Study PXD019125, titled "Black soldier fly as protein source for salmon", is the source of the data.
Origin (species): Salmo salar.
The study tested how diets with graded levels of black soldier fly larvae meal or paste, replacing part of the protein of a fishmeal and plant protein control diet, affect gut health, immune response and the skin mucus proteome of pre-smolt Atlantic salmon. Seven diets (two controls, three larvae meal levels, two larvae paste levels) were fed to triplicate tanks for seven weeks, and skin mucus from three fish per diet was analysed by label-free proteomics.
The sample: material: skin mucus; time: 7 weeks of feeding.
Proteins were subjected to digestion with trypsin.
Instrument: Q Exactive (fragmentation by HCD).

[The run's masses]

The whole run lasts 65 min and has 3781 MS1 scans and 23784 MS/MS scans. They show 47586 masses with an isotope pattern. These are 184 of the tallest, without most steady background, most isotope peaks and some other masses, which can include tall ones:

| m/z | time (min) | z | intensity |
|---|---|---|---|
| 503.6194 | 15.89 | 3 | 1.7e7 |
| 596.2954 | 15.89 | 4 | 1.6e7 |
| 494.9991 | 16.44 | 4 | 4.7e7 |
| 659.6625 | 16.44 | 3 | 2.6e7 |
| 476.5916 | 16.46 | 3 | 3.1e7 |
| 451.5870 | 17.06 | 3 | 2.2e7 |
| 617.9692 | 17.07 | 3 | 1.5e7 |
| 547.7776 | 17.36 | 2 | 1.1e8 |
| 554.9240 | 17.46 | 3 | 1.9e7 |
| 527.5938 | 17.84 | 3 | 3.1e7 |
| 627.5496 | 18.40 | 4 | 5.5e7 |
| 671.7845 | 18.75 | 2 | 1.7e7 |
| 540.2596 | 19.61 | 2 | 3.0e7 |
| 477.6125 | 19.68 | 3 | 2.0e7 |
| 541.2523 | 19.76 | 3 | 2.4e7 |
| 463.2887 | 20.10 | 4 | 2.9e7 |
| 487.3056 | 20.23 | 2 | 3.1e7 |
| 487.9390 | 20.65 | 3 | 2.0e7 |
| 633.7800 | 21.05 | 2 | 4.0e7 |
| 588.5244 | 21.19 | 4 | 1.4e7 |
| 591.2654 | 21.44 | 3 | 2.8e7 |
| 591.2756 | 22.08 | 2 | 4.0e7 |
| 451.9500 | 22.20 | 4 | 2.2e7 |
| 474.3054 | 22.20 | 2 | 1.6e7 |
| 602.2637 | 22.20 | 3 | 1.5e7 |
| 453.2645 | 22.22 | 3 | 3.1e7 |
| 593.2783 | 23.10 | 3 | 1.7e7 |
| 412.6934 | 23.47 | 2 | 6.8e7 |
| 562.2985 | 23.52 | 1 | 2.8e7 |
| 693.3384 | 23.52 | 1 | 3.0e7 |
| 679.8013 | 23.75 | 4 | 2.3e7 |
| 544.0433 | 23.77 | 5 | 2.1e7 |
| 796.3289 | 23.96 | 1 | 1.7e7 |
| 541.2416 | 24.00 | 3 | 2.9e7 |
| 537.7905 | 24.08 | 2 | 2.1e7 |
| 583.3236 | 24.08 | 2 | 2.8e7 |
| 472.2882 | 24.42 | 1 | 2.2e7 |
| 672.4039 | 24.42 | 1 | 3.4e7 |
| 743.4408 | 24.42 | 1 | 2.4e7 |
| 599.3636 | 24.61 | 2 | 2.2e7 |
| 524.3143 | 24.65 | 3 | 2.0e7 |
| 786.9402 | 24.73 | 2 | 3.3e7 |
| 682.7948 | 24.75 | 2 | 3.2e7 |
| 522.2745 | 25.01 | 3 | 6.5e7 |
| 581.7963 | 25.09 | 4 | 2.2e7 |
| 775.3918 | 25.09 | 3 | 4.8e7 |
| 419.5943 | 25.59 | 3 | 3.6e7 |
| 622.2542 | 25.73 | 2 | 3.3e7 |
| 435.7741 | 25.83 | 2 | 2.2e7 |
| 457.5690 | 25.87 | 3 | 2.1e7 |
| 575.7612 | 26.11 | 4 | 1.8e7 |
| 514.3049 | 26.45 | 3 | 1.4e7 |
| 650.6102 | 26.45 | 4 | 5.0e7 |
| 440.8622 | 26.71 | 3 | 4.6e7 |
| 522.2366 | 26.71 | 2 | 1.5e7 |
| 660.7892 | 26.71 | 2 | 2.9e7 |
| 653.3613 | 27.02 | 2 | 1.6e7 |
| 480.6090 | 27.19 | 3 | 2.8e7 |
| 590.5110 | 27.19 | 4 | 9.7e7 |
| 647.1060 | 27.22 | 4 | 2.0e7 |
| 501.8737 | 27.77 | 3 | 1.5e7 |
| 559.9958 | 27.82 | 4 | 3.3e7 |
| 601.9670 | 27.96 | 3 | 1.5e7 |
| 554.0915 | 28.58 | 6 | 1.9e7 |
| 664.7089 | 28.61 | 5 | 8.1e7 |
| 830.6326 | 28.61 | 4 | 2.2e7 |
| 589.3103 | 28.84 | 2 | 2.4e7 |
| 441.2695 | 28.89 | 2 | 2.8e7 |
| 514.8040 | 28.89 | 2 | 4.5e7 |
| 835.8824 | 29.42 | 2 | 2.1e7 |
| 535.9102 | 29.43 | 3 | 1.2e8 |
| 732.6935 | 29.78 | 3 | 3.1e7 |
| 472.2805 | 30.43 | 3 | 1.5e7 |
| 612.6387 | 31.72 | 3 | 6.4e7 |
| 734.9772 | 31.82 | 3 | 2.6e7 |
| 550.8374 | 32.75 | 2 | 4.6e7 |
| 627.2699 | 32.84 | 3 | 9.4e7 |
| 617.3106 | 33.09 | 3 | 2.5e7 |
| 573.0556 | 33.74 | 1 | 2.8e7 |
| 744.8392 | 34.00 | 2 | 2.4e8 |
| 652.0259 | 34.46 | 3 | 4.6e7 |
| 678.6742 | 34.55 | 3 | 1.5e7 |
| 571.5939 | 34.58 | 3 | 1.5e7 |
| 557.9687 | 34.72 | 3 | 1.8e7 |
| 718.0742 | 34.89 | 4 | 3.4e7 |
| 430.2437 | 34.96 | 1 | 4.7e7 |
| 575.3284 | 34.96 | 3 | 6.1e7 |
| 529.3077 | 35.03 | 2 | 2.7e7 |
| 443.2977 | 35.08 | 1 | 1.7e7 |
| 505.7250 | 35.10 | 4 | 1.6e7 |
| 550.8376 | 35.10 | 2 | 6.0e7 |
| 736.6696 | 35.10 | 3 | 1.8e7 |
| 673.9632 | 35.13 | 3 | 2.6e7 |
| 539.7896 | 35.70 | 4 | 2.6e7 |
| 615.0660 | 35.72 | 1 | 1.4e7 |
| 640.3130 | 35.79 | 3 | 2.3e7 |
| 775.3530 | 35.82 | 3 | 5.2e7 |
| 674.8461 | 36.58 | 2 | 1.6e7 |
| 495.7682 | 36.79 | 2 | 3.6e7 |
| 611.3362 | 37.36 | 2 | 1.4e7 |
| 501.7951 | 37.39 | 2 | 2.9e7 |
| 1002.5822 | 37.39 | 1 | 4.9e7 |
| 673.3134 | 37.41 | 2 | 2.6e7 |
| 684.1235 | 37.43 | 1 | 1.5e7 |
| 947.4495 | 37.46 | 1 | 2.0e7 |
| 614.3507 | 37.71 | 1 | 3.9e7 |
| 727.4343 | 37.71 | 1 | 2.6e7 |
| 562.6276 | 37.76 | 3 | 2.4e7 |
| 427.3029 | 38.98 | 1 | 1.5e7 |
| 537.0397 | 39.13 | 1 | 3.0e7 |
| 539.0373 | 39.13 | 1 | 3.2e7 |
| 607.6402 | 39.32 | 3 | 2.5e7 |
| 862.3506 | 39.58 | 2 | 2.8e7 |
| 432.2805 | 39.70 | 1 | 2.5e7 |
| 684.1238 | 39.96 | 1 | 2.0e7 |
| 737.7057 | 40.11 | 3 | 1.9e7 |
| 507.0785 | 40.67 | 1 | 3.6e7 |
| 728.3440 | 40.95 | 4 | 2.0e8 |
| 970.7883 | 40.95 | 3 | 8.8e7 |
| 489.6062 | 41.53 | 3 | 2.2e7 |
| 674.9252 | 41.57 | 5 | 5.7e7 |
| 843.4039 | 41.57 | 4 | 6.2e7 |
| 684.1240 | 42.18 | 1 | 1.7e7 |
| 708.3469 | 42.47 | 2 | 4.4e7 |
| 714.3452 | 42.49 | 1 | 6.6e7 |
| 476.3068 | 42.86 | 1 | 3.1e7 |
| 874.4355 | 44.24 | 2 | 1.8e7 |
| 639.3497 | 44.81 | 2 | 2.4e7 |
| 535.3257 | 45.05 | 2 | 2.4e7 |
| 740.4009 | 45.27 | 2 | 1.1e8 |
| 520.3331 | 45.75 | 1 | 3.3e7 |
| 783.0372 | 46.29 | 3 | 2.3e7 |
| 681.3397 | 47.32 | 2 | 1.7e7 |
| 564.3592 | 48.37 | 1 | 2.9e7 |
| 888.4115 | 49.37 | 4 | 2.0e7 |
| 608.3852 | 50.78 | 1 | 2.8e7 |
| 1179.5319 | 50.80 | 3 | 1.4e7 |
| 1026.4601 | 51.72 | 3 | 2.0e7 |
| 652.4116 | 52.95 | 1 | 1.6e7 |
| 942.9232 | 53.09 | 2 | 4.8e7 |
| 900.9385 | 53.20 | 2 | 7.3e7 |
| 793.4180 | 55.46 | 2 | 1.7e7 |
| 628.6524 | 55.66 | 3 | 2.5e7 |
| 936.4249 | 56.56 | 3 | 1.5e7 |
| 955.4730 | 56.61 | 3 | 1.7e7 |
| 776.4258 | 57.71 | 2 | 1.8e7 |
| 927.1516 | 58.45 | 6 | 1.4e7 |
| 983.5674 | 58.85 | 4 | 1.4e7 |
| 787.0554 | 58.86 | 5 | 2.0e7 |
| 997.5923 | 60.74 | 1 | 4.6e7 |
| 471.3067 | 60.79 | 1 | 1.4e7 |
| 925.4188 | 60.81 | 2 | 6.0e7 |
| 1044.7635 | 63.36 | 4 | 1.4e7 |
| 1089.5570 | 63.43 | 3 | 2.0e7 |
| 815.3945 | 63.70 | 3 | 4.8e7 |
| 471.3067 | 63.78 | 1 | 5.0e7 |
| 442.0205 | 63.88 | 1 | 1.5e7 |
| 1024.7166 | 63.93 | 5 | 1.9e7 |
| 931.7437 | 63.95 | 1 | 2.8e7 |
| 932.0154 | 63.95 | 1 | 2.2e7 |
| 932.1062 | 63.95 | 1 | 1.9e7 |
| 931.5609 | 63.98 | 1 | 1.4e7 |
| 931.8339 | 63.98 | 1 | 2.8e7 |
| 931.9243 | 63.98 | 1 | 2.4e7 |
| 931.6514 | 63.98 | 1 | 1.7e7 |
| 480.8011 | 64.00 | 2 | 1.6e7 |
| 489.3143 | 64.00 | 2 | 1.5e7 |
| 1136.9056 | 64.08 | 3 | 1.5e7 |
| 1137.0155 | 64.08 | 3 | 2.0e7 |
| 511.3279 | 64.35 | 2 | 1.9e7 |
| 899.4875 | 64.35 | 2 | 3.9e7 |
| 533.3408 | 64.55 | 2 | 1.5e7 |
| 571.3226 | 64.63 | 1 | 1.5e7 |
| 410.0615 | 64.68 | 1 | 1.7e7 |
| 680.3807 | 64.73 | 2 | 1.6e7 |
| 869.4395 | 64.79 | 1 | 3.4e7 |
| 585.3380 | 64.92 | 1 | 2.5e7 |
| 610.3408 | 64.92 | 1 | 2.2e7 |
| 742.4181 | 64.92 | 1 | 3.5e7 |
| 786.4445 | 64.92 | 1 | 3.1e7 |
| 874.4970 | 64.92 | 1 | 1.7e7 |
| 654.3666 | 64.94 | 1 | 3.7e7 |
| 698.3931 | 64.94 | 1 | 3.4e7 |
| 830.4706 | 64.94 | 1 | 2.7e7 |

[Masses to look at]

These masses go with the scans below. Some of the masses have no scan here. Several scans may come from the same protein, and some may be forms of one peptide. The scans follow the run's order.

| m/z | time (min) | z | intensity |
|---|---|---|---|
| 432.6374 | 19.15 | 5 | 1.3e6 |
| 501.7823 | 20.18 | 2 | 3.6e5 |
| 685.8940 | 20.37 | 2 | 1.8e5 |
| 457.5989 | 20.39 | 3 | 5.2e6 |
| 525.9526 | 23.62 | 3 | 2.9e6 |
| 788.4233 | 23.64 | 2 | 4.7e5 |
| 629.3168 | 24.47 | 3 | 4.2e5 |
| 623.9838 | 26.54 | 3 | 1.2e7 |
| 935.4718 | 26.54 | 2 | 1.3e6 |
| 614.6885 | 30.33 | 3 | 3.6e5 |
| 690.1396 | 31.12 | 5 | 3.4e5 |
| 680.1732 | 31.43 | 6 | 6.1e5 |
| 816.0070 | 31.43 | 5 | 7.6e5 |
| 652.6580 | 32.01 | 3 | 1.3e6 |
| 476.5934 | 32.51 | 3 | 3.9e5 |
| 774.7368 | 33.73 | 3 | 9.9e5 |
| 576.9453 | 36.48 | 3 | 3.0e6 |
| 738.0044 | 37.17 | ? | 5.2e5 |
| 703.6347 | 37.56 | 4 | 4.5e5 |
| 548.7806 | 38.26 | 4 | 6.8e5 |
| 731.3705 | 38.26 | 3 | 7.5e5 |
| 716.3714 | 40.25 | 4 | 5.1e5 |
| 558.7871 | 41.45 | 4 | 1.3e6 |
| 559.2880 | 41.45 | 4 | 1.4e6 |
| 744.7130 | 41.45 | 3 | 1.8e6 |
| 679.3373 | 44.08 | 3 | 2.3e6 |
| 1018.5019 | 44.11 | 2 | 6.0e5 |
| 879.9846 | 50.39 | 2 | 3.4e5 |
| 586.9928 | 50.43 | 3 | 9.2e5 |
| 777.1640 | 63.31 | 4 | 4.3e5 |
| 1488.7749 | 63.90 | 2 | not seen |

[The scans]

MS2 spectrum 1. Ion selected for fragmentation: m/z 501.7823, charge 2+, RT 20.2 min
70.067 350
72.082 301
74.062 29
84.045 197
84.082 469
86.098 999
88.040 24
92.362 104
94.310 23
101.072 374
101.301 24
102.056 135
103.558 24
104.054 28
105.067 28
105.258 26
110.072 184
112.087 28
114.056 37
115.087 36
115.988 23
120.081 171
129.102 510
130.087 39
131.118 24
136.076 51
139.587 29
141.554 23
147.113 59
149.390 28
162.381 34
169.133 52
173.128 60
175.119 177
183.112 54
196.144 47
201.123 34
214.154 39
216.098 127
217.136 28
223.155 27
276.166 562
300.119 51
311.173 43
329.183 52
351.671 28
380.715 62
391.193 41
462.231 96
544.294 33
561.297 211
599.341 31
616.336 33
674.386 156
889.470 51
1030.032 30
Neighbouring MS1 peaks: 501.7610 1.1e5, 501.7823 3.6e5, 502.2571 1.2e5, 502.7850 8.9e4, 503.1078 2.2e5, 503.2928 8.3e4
Marked peaks:
L/I immonium: 86.098
y2+: 276.166
Q immonium: 101.072
V immonium: 72.082
y5+: 561.297
Q-NH3 immonium: 84.045
y1+: 175.119
y6+: 674.386
int SQ: 216.098
y4+: 462.231
a2+: 173.128
b2-H2O+: 183.112
b3+: 329.183
y8+: 889.470
b3-H2O+: 311.173
y3+: 391.193
b2+: 201.123
R-NH3 immonium: 112.087
D immonium: 88.040
Top candidate: ISQIVADTR (99%)
Source protein: Elongation factor 2 (EF2, B5X1W2)

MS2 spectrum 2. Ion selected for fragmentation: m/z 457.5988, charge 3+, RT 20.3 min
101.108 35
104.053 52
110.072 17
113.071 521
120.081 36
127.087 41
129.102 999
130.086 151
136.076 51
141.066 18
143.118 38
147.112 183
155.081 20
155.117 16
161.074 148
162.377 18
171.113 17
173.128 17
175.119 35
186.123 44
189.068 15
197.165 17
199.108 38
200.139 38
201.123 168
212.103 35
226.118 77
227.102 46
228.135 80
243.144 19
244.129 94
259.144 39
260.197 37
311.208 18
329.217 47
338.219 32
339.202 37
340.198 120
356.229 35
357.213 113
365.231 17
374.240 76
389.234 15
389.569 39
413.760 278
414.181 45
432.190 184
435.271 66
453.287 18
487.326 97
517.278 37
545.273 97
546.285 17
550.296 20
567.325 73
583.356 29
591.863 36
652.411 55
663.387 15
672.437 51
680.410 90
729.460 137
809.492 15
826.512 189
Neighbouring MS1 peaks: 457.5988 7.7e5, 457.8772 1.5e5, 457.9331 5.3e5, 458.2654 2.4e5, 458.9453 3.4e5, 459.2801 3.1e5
Marked peaks:
y1-H2O+: 129.102
y8++: 413.760
y8+: 826.512
b4+: 432.190
y1+: 147.112
y1-NH3+: 130.086
a2+: 161.074
y7+: 729.460
int PGGK: 340.198
y3-NH3+: 357.213
y4+: 487.326
b5+: 545.273
y3+: 374.240
int PGGKIN: 567.325
M immonium: 104.053
y6+: 672.437
b4-H2O+: 414.181
y2+: 260.197
a5+: 517.278
y11++: 591.863
K immonium: 101.108
y3-H2O+: 356.229
int PGG: 212.103
y11-NH3++: 583.356
int GGK: 243.144
y7++: 365.231
y8-NH3+: 809.492
b2+: 189.068
Top candidate: GMKDIPGGKINIK (99%)
Source protein: Profilin (LOC123728780, A0ABM3DFU5)

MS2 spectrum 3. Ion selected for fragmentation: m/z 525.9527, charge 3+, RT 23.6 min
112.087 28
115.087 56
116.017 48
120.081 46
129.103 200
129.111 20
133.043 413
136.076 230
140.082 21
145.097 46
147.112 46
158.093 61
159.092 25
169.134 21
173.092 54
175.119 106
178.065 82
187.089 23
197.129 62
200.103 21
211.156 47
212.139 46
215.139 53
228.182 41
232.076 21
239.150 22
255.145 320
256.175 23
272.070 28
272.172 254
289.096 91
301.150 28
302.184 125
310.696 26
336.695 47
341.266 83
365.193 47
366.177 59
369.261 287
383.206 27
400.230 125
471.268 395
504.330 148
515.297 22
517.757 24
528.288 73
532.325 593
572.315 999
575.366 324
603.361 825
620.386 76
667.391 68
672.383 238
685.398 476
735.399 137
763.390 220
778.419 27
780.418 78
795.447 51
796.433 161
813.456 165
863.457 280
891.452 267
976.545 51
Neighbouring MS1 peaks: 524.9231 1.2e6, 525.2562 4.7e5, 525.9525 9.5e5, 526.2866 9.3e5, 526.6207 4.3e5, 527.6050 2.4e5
Marked peaks:
y5+: 572.315
b5+: 603.361
b4+: 532.325
y6+: 685.398
C(cam) immonium: 133.043
y4+: 471.268
a5+: 575.366
y2-NH3+: 255.145
b3+: 369.261
a7+: 863.457
b7+: 891.452
y2+: 272.172
Y immonium: 136.076
b6+: 763.390
y7+: 813.456
y7-NH3+: 796.433
a4+: 504.330
a6+: 735.399
b5++: 302.184
y3+: 400.230
y1+: 175.119
int C(+57.02)Q: 289.096
a3+: 341.266
y6-H2O+: 667.391
int LT-H2O: 197.129
y1-NH3+: 158.093
int TA: 173.092
int LT: 215.139
y7-H2O+: 795.447
int TA-CO: 145.097
b2-NH3++: 120.081
a2+: 228.182
int TAQ: 301.150
R-NH3 immonium: 112.087
y3-NH3+: 383.206
b2+: 256.175
b2-NH3+: 239.150
b4-NH3+: 515.297
int AQ: 200.103
int AC(+57.02): 232.076
a1+: 129.111
Top candidate: RVLYAC(+57.02)QLTAQPR (99%)
Source protein: Elongation factor 2 (EF2, B5X1W2)

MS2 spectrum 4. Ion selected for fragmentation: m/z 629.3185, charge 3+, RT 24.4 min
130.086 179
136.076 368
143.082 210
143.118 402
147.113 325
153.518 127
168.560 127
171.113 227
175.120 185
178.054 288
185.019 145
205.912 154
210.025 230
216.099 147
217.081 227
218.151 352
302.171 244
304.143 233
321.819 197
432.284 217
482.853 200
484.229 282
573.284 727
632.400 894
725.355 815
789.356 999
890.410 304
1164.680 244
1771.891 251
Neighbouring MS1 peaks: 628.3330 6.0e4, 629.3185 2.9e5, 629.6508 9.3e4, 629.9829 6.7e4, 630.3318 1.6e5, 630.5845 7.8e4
Marked peaks:
b7+: 789.356
y6+: 632.400
b7-CH4SO+: 725.355
b5+: 573.284
Y immonium: 136.076
y2+: 218.151
y1+: 147.113
b8+: 890.410
b4-H2O+: 484.229
int SIT: 302.171
b2+: 304.143
int TD: 217.081
y4+: 432.284
y1-NH3+: 130.086
int TN: 216.099
Top candidate: M(+15.99)RPTATDTNSYSITIAK (99%)
Source protein: Profilin (LOC123728780, A0ABM3DFU5)

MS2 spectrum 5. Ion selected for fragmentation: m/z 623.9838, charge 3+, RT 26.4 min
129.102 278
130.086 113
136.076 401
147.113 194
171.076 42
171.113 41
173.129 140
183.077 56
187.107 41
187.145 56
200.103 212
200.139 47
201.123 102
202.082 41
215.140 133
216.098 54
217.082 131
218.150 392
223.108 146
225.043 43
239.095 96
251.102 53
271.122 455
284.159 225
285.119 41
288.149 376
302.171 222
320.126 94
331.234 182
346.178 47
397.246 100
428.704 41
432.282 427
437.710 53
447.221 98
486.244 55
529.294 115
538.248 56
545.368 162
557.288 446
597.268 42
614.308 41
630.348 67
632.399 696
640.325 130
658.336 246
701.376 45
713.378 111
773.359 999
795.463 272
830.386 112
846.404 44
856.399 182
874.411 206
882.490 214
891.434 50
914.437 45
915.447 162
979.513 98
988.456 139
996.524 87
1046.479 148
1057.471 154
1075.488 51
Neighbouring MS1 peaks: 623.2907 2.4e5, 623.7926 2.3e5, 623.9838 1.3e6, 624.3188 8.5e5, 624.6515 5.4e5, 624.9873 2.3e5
Relative to scan 4, the neutral mass is about 16.00 Da lighter. Recurring here: scan 4's y1+, y2+, y4+ and y6+. Shifted by that mass: scan 4's b5+ to 557.288, b7+ to 773.359, b8+ to 874.411.
Marked peaks:
b7+: 773.359
y6+: 632.399
b2-NH3+: 271.122
b5+: 557.288
y4+: 432.282
Y immonium: 136.076
y2+: 218.150
b2+: 288.149
y1-H2O+: 129.102
y7+: 795.463
b6+: 658.336
int SIT-H2O: 284.159
int SIT: 302.171
y8+: 882.490
b8+: 874.411
y1+: 147.113
y3+: 331.234
b8-H2O+: 856.399
y5+: 545.368
b10-H2O+: 1057.471
int SY-CO: 223.108
b9+: 988.456
int IT: 215.140
int TD: 217.082
b6-H2O+: 640.325
a5+: 529.294
y1-NH3+: 130.086
y2-NH3+: 201.123
y9-NH3+: 979.513
b10++: 538.248
int IT-CO: 187.145
b4+: 486.244
int TN: 216.098
b8++: 437.710
int SY: 251.102
b10+: 1075.488
y2-H2O+: 200.139
int NS: 202.082
b8-H2O++: 428.704
Top candidate: MRPTATDTNSYSITIAK (99%)
Source protein: Profilin (LOC123728780, A0ABM3DFU5)

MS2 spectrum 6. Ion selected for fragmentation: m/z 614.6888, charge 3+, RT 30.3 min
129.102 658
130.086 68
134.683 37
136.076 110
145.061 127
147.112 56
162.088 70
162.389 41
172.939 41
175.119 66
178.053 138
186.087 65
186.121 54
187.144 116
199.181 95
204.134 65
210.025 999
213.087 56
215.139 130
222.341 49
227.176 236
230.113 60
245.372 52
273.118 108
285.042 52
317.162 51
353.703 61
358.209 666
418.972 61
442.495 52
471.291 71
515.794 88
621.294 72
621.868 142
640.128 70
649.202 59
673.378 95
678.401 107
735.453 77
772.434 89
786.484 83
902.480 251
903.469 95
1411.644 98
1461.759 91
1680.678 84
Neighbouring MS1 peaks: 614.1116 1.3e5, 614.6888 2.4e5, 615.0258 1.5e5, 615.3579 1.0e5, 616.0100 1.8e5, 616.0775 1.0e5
Marked peaks:
y4+: 358.209
y1-H2O+: 129.102
y9+: 902.480
y12++: 621.868
b2+: 145.061
b3+: 273.118
y13++: 678.401
y10++: 515.794
y5+: 471.291
y1-NH3+: 130.086
y2+: 204.134
y1+: 147.112
y2-H2O+: 186.121
int KGM: 317.162
Top candidate: SGQTLIIVKGMKDIPGGK (99%)
Source protein: Profilin (LOC123728780, A0ABM3DFU5)

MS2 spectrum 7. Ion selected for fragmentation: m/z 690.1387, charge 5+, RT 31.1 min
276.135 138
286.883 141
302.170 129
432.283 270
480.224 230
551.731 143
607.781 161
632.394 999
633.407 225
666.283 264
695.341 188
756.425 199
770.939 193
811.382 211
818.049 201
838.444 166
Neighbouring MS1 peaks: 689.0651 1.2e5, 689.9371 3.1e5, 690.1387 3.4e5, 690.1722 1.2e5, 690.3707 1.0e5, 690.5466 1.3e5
Marked peaks:
y6+: 632.394
y4+: 432.283
b12-NH3++: 666.283
b4+: 480.224
b10-H2O++: 551.731
int SIT: 302.170
Top candidate: DNLHTEGDHTLDVKMRPTATDTNSYSITIAK via the M+2 peak (40%); else DNLHTEGDHTLDVKMRPTATDTN(+0.98)SYSITIAK via the M+1 peak (15%); else DN(+0.98)LHTEGDHTLDVKMRPTATDTNSYSITIAK via the M+1 peak (10%)
Deamidation and a 13C precursor both add about 1 Da.
Source protein: Profilin (LOC123728780, A0ABM3DFU5), if the peptide is right

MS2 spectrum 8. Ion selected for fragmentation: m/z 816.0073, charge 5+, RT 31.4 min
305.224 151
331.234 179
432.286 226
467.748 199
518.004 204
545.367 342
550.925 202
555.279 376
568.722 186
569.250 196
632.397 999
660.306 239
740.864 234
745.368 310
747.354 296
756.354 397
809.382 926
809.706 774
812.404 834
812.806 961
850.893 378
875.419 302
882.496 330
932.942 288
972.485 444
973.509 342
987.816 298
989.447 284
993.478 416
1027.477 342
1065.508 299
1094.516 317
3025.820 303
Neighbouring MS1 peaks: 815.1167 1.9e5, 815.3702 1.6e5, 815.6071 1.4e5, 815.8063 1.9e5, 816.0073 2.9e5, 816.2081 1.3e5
Marked peaks:
y6+: 632.397
b8+: 972.485
b13++: 756.354
b9++: 555.279
y5+: 545.367
y8+: 882.496
b19-NH3++: 1094.516
b6+: 745.368
b15++: 875.419
b13-H2O++: 747.354
b17++: 989.447
y4+: 432.286
y3+: 331.234
Top candidate: C(+57.02)TVLRDNLHTEGDHTLDVKMRPTATDTNSYSITIAK via the M+2 peak (85%)
Source protein: Profilin (LOC123728780, A0ABM3DFU5)

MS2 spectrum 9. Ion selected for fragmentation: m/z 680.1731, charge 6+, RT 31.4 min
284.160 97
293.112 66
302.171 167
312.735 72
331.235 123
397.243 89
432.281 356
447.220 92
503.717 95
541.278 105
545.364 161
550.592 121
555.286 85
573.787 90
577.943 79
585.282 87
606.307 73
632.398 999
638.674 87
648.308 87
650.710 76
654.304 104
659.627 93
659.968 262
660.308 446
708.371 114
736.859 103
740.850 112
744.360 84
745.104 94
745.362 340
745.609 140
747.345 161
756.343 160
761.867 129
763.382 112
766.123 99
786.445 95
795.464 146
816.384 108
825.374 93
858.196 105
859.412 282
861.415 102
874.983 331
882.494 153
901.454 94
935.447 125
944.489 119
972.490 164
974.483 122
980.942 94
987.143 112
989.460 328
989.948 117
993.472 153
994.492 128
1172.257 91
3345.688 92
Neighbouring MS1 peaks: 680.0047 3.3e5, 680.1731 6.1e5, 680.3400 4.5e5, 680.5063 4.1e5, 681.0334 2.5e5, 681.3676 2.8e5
Marked peaks:
y6+: 632.398
b17+++ 13C: 660.308
y4+: 432.281
b6+: 745.362
b17++: 989.460
b7+: 859.412
b17+++: 659.968
int SIT: 302.171
b8+: 972.490
b13-H2O++: 747.345
y5+: 545.364
b13++: 756.343
y8+: 882.494
y7+: 795.464
y3+: 331.235
int SIT-H2O: 284.160
b17-NH3++: 980.942
b11+++: 447.220
b9++: 555.286
Top candidate: C(+57.02)TVLRDNLHTEGDHTLDVKMRPTATDTNSYSITIAK via the M+2 peak (85%)
Source protein: Profilin (LOC123728780, A0ABM3DFU5)

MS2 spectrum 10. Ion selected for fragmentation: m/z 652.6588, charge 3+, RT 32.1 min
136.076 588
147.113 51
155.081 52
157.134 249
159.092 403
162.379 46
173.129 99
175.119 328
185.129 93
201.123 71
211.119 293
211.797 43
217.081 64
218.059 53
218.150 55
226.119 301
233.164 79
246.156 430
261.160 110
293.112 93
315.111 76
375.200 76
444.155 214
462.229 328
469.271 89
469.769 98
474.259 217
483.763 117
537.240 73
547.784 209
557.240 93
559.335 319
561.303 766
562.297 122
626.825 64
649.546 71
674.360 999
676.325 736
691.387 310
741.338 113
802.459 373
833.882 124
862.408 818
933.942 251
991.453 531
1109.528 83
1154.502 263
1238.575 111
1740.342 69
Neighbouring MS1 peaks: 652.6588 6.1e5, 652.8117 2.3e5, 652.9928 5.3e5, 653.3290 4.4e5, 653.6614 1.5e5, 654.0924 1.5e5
Marked peaks:
b6+: 674.360
y7+: 862.408
y5+: 561.303
y6+: 676.325
Y immonium: 136.076
y8+: 991.453
y2+: 246.156
W immonium: 159.092
b7+: 802.459
y1+: 175.119
y4+: 462.229
b5+: 559.335
b2-NH3+: 211.119
y9+: 1154.502
y15-H2O++: 933.942
int LA-CO: 157.134
b8-H2O++: 474.259
b9++: 547.784
int FL: 261.160
int LA: 185.129
int YE: 293.112
int FL-CO: 233.164
y3+: 375.200
int SE: 217.081
Top candidate: ARFLADKYEWDVSEAR (99%)
Source protein: Elongation factor 2 (EF2, B5X1W2)

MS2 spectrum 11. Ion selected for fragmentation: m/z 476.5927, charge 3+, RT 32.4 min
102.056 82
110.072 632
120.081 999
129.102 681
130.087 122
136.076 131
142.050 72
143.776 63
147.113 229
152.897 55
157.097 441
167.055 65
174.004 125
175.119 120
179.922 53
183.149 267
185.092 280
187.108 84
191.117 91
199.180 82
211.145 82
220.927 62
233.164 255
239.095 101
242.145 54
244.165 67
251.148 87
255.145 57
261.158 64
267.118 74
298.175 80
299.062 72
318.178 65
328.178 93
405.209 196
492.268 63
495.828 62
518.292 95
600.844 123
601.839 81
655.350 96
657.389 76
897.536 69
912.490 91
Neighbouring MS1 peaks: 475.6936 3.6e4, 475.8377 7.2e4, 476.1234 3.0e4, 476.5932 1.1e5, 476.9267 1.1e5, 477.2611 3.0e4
Marked peaks:
F immonium: 120.081
y1-H2O+: 129.102
H immonium: 110.072
a2+: 157.097
b2+: 185.092
int PL-CO: 183.149
y1+: 147.113
y4+: 405.209
y1-NH3+: 130.087
y6+: 655.350
y5+: 518.292
y6++: 328.178
y9+: 912.490
int LH: 251.148
int PL: 211.145
b3+: 298.175
y3+: 318.178
y2+: 261.158
y10++: 492.268
Top candidate: SPLFASGLHLSGNK (99%)
Source protein: Profilin (LOC123728780, A0ABM3DFU5)

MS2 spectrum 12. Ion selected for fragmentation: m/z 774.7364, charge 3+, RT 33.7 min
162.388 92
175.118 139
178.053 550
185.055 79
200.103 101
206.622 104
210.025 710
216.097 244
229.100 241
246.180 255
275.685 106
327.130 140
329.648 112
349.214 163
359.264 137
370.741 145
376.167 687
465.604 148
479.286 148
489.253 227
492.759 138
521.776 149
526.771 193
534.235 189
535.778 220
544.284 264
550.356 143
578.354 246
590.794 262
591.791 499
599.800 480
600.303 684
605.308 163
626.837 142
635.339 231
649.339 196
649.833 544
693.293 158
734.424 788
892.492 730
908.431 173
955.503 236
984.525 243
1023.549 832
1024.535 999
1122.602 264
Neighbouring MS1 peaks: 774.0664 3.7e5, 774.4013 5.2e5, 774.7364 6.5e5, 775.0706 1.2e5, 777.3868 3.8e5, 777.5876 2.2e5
Marked peaks:
y6+: 734.424
y8+: 892.492
int PMF: 376.167
b10++ 13C: 600.303
b10++: 599.800
y10+: 1122.602
b10-H2O++: 590.794
y2+: 246.180
b5+: 578.354
int PMFI: 489.253
b9++: 535.778
b11++: 649.339
b9-H2O++: 526.771
b4+: 479.286
a5+: 550.356
y3+: 359.264
Top candidate: KRGHVFEESQVMGTPMFIVK via the M+2 peak (90%)
Source protein: Elongation factor 2 (EF2, B5X1W2)

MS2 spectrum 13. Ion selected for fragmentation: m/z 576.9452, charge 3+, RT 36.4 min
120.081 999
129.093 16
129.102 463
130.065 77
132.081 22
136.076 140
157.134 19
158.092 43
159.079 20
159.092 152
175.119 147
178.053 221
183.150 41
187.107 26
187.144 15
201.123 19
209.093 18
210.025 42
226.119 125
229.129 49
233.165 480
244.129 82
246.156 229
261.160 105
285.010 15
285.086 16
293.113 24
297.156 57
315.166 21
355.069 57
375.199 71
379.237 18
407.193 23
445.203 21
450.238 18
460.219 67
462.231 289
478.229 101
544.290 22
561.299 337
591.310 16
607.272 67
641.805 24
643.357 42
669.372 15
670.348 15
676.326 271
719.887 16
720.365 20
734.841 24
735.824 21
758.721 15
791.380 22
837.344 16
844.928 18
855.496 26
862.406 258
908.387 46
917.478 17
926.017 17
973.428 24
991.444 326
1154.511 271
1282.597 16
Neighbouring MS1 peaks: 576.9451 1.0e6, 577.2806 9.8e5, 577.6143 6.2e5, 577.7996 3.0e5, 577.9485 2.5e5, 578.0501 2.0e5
Relative to scan 10, the neutral mass is about 227.14 Da lighter. Recurring here: scan 10's y2+, y3+, y4+, y5+, y6+, y7+, y8+ and y9+.
Marked peaks:
F immonium: 120.081
a2+: 233.165
y5+: 561.299
y8+: 991.444
y4+: 462.231
y9+: 1154.511
y6+: 676.326
y7+: 862.406
y2+: 246.156
W immonium: 159.092
y1+: 175.119
Y immonium: 136.076
b2+: 261.160
int ADKY: 478.229
int DK: 244.129
y3+: 375.199
y2-NH3+: 229.129
y1-NH3+: 158.092
int VS: 187.107
y12++: 734.841
y8-H2O+: 973.428
int YE: 293.113
y10++: 641.805
int DKY: 407.193
y13++: 791.380
int ADK: 315.166
y4-NH3+: 445.203
b6-H2O+: 720.365
y10+: 1282.597
Top candidate: FLADKYEWDVSEAR (99%)
Source protein: Elongation factor 2 (EF2, B5X1W2)

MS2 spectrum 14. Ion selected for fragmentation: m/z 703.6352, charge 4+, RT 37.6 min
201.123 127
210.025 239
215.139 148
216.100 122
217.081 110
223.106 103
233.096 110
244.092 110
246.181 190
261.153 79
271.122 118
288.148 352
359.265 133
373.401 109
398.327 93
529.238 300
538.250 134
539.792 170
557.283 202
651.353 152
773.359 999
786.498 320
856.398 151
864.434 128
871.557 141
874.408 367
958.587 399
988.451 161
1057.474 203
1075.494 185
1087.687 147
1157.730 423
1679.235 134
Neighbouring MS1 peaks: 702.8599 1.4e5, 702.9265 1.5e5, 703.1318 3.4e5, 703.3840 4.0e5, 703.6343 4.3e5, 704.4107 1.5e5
Marked peaks:
b7+: 773.359
y11+: 1157.730
y9+: 958.587
b8+: 874.408
b2+: 288.148
y15++: 786.498
b10-H2O++: 529.238
b10-H2O+: 1057.474
b5+: 557.283
y2+: 246.181
b10+: 1075.494
b9+: 988.451
b8-H2O+: 856.398
int IT: 215.139
y8+: 871.557
b10++: 538.250
y3+: 359.265
int SI: 201.123
int TN: 216.100
b2-NH3+: 271.122
int TD: 217.081
Top candidate: MRPTATDTNSYSITIAKSGQTLIIVK via the M+2 peak (90%)
Source protein: Profilin (LOC123728780, A0ABM3DFU5)

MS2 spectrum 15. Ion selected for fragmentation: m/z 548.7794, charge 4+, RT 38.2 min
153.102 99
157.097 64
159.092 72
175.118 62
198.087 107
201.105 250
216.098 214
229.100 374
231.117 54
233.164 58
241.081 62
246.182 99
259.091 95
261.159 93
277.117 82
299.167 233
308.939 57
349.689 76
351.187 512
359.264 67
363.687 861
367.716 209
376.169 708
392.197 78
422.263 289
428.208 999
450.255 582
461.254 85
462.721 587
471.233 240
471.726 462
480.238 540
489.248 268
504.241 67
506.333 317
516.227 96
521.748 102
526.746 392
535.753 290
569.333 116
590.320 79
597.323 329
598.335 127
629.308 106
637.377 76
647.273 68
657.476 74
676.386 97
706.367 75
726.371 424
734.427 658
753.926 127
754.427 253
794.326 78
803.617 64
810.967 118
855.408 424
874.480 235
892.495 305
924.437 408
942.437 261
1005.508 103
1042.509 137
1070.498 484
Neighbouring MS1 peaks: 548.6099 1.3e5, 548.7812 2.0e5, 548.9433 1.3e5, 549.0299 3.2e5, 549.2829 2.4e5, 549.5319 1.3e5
Marked peaks:
b7++: 428.208
b6++: 363.687
int PMF: 376.169
y6+: 734.427
b8-H2O++: 462.721
b4+: 450.255
b3+: 351.187
b9+: 1070.498
b8++: 471.726
b7+: 855.408
b6+: 726.371
b8-H2O+: 924.437
b9-H2O++: 526.746
int PM: 229.100
b5+: 597.323
y4+: 506.333
y8+: 892.495
b9++: 535.753
a4+: 422.263
b8+: 942.437
int PM-CO: 201.105
y8-H2O+: 874.480
b5++: 299.167
int SQ: 216.098
y6++: 367.716
a9+: 1042.509
a5+: 569.333
int SQ-H2O: 198.087
y2+: 246.182
int EE: 259.091
int FI: 261.159
int FE: 277.117
int MFI: 392.197
y5+: 637.377
y3+: 359.264
int EE-H2O: 241.081
int FI-CO: 233.164
int VM: 231.117
Top candidate: RGHVFEESQVMGTPMFIVK (99%)
Source protein: Elongation factor 2 (EF2, B5X1W2)

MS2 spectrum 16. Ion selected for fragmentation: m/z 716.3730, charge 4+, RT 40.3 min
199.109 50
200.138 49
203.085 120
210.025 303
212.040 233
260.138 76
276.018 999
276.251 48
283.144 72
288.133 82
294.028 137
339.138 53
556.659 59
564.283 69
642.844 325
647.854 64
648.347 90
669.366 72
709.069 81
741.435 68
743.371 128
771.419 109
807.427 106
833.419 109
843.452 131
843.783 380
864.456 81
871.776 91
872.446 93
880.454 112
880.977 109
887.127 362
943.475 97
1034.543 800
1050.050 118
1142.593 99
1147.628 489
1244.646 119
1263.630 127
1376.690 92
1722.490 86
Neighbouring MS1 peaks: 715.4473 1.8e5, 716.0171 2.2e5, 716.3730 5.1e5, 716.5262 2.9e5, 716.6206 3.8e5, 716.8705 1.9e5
Marked peaks:
y9+: 1034.543
y10+: 1147.628
y23+++ 13C: 843.783
y24+++: 887.127
y11++: 642.844
y23+++: 843.452
b2+: 203.085
y16++: 880.454
y14++: 771.419
y5+: 648.347
Top candidate: AMMSLDRSPLFASGLHLSGNKC(+57.02)TVLR via the M+1 peak (90%)
Source protein: Profilin (LOC123728780, A0ABM3DFU5)

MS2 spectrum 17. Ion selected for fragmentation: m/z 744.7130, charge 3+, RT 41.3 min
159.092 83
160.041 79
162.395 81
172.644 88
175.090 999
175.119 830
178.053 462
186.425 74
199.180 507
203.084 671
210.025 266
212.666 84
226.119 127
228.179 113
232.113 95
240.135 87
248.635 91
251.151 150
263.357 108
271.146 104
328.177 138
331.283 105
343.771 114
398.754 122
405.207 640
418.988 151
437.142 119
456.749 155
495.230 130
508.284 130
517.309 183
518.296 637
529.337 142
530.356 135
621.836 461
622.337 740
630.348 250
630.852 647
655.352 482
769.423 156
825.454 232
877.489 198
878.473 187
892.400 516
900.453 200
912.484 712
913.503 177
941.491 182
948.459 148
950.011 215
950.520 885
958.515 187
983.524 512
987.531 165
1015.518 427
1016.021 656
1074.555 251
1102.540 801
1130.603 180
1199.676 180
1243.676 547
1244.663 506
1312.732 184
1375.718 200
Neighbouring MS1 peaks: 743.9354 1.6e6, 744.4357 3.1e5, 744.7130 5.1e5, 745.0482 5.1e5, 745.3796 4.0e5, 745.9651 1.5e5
Against scan 11, the neutral mass is about 804.36 Da heavier. Recurring here: that scan's y4+, y5+, y6+, y6++ and y9+. Moved by the same mass: that scan's b3+ to 1102.540 (b10+ here).
Marked peaks:
a2+: 175.090
b10+: 1102.540
y12++: 622.337
y9+: 912.484
b2+: 203.084
y19++ 13C: 1016.021
y4+: 405.207
y5+: 518.296
y12+: 1243.676
b8+: 892.400
y10+: 983.524
y6+: 655.352
y19++: 1015.518
y8+: 825.454
y18++: 950.011
y18-NH3++: 941.491
y11+: 1130.603
y9++: 456.749
int LH: 251.151
y6++: 328.177
b9++: 495.230
Top candidate: AMMSLDRSPLFASGLHLSGNK (99%)
Source protein: Profilin (LOC123728780, A0ABM3DFU5)

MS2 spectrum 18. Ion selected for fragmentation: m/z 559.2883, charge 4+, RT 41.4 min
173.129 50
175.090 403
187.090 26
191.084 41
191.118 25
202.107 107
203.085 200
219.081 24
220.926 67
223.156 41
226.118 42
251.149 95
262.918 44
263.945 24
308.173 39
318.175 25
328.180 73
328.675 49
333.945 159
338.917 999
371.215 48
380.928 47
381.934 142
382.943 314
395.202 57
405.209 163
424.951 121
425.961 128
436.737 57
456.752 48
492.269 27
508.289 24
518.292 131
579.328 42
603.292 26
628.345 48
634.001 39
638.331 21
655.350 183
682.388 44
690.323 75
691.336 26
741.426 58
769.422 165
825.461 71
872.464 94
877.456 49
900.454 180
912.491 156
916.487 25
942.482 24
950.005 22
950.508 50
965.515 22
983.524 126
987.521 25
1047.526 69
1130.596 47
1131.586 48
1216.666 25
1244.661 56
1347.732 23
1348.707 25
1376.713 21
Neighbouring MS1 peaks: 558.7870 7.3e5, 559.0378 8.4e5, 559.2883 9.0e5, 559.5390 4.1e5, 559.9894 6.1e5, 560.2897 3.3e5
Marked peaks:
a2+: 175.090
b2+: 203.085
y6+: 655.350
y4+: 405.209
y9+: 912.491
y5+: 518.292
y10+: 983.524
y6++: 328.180
y8+: 825.461
int SGLH: 395.202
y18++ 13C: 950.508
y9++: 456.752
y11+: 1130.596
int GLH: 308.173
y10++: 492.269
y3+: 318.175
y18++: 950.005
y10-H2O+: 965.515
y6-NH3+: 638.331
Top candidate: AMMSLDRSPLFASGLHLSGNK via the M+2 peak (99%)
Source protein: Profilin (LOC123728780, A0ABM3DFU5)

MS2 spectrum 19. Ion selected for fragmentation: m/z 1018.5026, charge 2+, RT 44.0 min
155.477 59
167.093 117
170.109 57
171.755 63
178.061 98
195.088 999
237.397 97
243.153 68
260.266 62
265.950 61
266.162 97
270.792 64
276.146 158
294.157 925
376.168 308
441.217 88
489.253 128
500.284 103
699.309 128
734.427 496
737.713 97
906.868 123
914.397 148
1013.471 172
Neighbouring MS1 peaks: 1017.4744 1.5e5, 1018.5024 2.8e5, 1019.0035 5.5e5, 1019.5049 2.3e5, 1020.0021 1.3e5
Against scan 15, the neutral mass is about 156.10 Da lighter. Shared peaks include that scan's y6+. Shifted by that mass: that scan's b3+ to 195.088 (b2+ here), b4+ to 294.157 (b3+ here), b7+ to 699.309 (b6+ here), b9+ to 914.397 (b8+ here).
Marked peaks:
b2+: 195.088
b3+: 294.157
y6+: 734.427
int PMF: 376.168
b9+: 1013.471
b3-H2O+: 276.146
b8+: 914.397
int PMFI: 489.253
b6+: 699.309
a2+: 167.093
a3+: 266.162
Top candidate: GHVFEESQVMGTPMFIVK (90%)
Source protein: Elongation factor 2 (EF2, B5X1W2)

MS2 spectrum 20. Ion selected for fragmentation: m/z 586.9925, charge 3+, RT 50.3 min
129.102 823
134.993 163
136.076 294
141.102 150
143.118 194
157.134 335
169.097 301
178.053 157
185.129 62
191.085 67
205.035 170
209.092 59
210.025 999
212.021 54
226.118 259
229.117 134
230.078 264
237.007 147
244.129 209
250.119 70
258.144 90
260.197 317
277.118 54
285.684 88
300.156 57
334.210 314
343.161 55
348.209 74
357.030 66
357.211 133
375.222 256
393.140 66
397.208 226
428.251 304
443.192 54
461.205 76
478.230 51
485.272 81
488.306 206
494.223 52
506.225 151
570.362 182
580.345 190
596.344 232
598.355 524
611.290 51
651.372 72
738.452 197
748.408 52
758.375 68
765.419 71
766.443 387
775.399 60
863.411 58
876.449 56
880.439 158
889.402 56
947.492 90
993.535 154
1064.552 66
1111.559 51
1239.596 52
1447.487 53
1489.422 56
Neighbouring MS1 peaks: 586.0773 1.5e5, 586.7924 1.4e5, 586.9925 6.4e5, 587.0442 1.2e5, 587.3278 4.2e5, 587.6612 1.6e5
Marked peaks:
b6+: 598.355
b8+: 766.443
y2+: 260.197
b4+: 428.251
Y immonium: 136.076
y3+: 375.222
int EGIP: 397.208
y4+: 488.306
a8+: 738.452
a2+: 143.118
b6-H2O+: 580.345
a6+: 570.362
y7+: 880.439
y8+: 993.535
int LDNY: 506.225
b3-H2O++: 141.102
y3-H2O+: 357.211
b5+: 485.272
b7++: 348.209
y5+: 651.372
y6+: 765.419
int DNY: 393.140
y9+: 1064.552
y7-NH3+: 863.411
int EGI: 300.156
int LDN: 343.161
Top candidate: GLKEGIPALDNYLDKL (99%)
Source protein: Elongation factor 2 (EF2, B5X1W2)

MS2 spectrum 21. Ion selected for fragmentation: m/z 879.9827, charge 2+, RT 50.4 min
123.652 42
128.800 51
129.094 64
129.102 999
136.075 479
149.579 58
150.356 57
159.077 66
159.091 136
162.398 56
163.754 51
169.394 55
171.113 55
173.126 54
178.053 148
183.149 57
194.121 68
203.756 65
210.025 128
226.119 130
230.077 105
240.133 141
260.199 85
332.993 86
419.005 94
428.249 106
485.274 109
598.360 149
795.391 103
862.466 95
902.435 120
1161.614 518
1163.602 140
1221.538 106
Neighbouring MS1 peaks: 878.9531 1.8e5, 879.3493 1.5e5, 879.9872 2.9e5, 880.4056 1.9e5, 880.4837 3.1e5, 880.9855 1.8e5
Same neutral mass as scan 20, in a different charge state and at about the same time. Recurring here: that scan's b4+, b5+, b6+ and y2+.
Marked peaks:
y10+: 1161.614
Y immonium: 136.075
b6+: 598.360
b5+: 485.274
b4+: 428.249
y2+: 260.199
b2+: 171.113
Top candidate: GLKEGIPALDNYLDKL (90%)
Source protein: Elongation factor 2 (EF2, B5X1W2)

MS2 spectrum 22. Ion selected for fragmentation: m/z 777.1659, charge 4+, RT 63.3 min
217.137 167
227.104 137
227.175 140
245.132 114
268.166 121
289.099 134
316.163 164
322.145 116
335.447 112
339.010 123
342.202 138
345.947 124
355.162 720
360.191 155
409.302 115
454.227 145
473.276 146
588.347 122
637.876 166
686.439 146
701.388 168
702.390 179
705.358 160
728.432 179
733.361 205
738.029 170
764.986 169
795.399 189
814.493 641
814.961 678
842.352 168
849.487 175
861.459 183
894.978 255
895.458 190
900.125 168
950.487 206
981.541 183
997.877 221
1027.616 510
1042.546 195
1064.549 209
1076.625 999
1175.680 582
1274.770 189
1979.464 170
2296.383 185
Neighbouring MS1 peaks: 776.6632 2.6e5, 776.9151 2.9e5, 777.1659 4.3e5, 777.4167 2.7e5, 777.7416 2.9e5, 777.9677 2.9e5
Marked peaks:
y10+: 1076.625
int PEQ: 355.162
y15++: 814.961
y11+: 1175.680
y16++: 894.978
y17-NH3++: 950.487
b6+: 733.361
y12+: 1274.770
int PVYLVE 13C: 702.390
y7+: 849.487
int PVYLVE: 701.388
a2+: 217.137
y12++: 637.876
int PVY: 360.191
y8-NH3++: 473.276
y6+: 686.439
int LVE: 342.202
y11++: 588.347
b2+: 245.132
Top candidate: LMEPVYLVEIQC(+57.02)PEQVVGGIYGVLNRK via the M+2 peak (90%)
Source protein: Elongation factor 2 (EF2, B5X1W2)

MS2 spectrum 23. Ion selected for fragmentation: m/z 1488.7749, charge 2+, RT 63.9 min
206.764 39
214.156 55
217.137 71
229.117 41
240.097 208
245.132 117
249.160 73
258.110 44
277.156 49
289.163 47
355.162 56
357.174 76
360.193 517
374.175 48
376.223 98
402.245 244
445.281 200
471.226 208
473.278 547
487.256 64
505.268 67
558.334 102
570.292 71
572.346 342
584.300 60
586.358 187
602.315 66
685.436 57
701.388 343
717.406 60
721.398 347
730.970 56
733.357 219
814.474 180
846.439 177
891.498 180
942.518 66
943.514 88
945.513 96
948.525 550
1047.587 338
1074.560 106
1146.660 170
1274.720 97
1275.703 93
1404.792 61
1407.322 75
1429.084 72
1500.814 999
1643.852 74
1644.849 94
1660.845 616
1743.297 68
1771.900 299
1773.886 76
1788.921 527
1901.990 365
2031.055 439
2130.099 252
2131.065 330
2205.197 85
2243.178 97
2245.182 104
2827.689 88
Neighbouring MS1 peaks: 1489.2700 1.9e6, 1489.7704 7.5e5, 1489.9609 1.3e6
Marked peaks:
y14+: 1500.814
y15+: 1660.845
y9+: 948.525
int PVYL: 473.278
y16+: 1788.921
int PVY: 360.193
y17+: 1901.990
y6+: 721.398
int PVYLVE: 701.388
int PVYLV: 572.346
y10+: 1047.587
y19+: 2130.099
y3+: 402.245
b6+: 733.357
int EQ-H2O: 240.097
b4+: 471.226
y8+: 891.498
b7+: 846.439
y11+: 1146.660
b2+: 245.132
b9+: 1074.560
y5+: 558.334
int VYL: 376.223
y12+: 1274.720
y20+: 2243.178
b8+: 945.513
int EQV: 357.174
int YL-CO: 249.160
a2+: 217.137
b5+: 570.292
int YLVE: 505.268
int PEQ: 355.162
int YL: 277.156
b3+: 374.175
y2+: 289.163
int EQ: 258.110
int VE: 229.117
Top candidate: LMEPVYLVEIQC(+57.02)PEQVVGGIYGVLNR via the M+1 peak (99%)
Source protein: Elongation factor 2 (EF2, B5X1W2)

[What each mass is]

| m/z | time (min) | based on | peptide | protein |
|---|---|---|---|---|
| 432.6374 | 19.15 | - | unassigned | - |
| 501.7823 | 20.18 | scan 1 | ISQIVADTR | EF2 |
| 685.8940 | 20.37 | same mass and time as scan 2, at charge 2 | GMKDIPGGKINIK | Profilin (A0ABM3DFU5) |
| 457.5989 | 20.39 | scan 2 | GMKDIPGGKINIK | Profilin (A0ABM3DFU5) |
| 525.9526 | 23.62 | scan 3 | RVLYAC(+57.02)QLTAQPR | EF2 |
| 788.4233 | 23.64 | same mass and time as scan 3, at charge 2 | RVLYAC(+57.02)QLTAQPR | EF2 |
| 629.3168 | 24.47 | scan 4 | M(+15.99)RPTATDTNSYSITIAK | Profilin (A0ABM3DFU5) |
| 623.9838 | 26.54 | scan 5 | MRPTATDTNSYSITIAK | Profilin (A0ABM3DFU5) |
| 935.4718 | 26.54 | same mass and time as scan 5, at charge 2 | MRPTATDTNSYSITIAK | Profilin (A0ABM3DFU5) |
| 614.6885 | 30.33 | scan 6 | SGQTLIIVKGMKDIPGGK | Profilin (A0ABM3DFU5) |
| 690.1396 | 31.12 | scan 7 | DNLHTEGDHTLDVKMRPTATDTNSYSITIAK via the M+2 peak (only a guess) | Profilin (A0ABM3DFU5), if the peptide is right |
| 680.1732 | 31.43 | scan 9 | C(+57.02)TVLRDNLHTEGDHTLDVKMRPTATDTNSYSITIAK via the M+2 peak | Profilin (A0ABM3DFU5) |
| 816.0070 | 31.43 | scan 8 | C(+57.02)TVLRDNLHTEGDHTLDVKMRPTATDTNSYSITIAK via the M+2 peak | Profilin (A0ABM3DFU5) |
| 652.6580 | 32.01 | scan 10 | ARFLADKYEWDVSEAR | EF2 |
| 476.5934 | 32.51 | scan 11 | SPLFASGLHLSGNK | Profilin (A0ABM3DFU5) |
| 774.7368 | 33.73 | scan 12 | KRGHVFEESQVMGTPMFIVK via the M+2 peak | EF2 |
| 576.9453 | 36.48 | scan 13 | FLADKYEWDVSEAR | EF2 |
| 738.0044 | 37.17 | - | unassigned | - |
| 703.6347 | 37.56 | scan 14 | MRPTATDTNSYSITIAKSGQTLIIVK via the M+2 peak | Profilin (A0ABM3DFU5) |
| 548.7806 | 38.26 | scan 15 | RGHVFEESQVMGTPMFIVK | EF2 |
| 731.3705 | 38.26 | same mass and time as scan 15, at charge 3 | RGHVFEESQVMGTPMFIVK | EF2 |
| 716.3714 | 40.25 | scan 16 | AMMSLDRSPLFASGLHLSGNKC(+57.02)TVLR via the M+1 peak | Profilin (A0ABM3DFU5) |
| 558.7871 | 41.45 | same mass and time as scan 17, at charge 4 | AMMSLDRSPLFASGLHLSGNK | Profilin (A0ABM3DFU5) |
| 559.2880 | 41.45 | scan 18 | AMMSLDRSPLFASGLHLSGNK via the M+2 peak | Profilin (A0ABM3DFU5) |
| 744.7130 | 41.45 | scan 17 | AMMSLDRSPLFASGLHLSGNK | Profilin (A0ABM3DFU5) |
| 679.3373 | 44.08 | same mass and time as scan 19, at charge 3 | GHVFEESQVMGTPMFIVK | EF2 |
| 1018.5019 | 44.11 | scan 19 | GHVFEESQVMGTPMFIVK | EF2 |
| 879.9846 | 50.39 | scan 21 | GLKEGIPALDNYLDKL | EF2 |
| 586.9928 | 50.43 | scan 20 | GLKEGIPALDNYLDKL | EF2 |
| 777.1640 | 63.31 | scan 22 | LMEPVYLVEIQC(+57.02)PEQVVGGIYGVLNRK via the M+2 peak | EF2 |
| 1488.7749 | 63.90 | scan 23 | LMEPVYLVEIQC(+57.02)PEQVVGGIYGVLNR via the M+1 peak | EF2 |

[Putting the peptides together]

- Scans 1, 3, 10, 12, 13, 15, 19, 20, 21, 22 and 23: 10 peptides of Elongation factor 2 (EF2, B5X1W2). These scans cover residues 632-647, 727-785, 831-839 and 843-858 of its 858 residues.
- Scans 2, 4, 5, 6, 8, 9, 11, 14, 16, 17 and 18: 8 peptides of Profilin (LOC123728780, A0ABM3DFU5). These scans cover residues 52-130 of its 143 residues. Scan 7 may belong here too.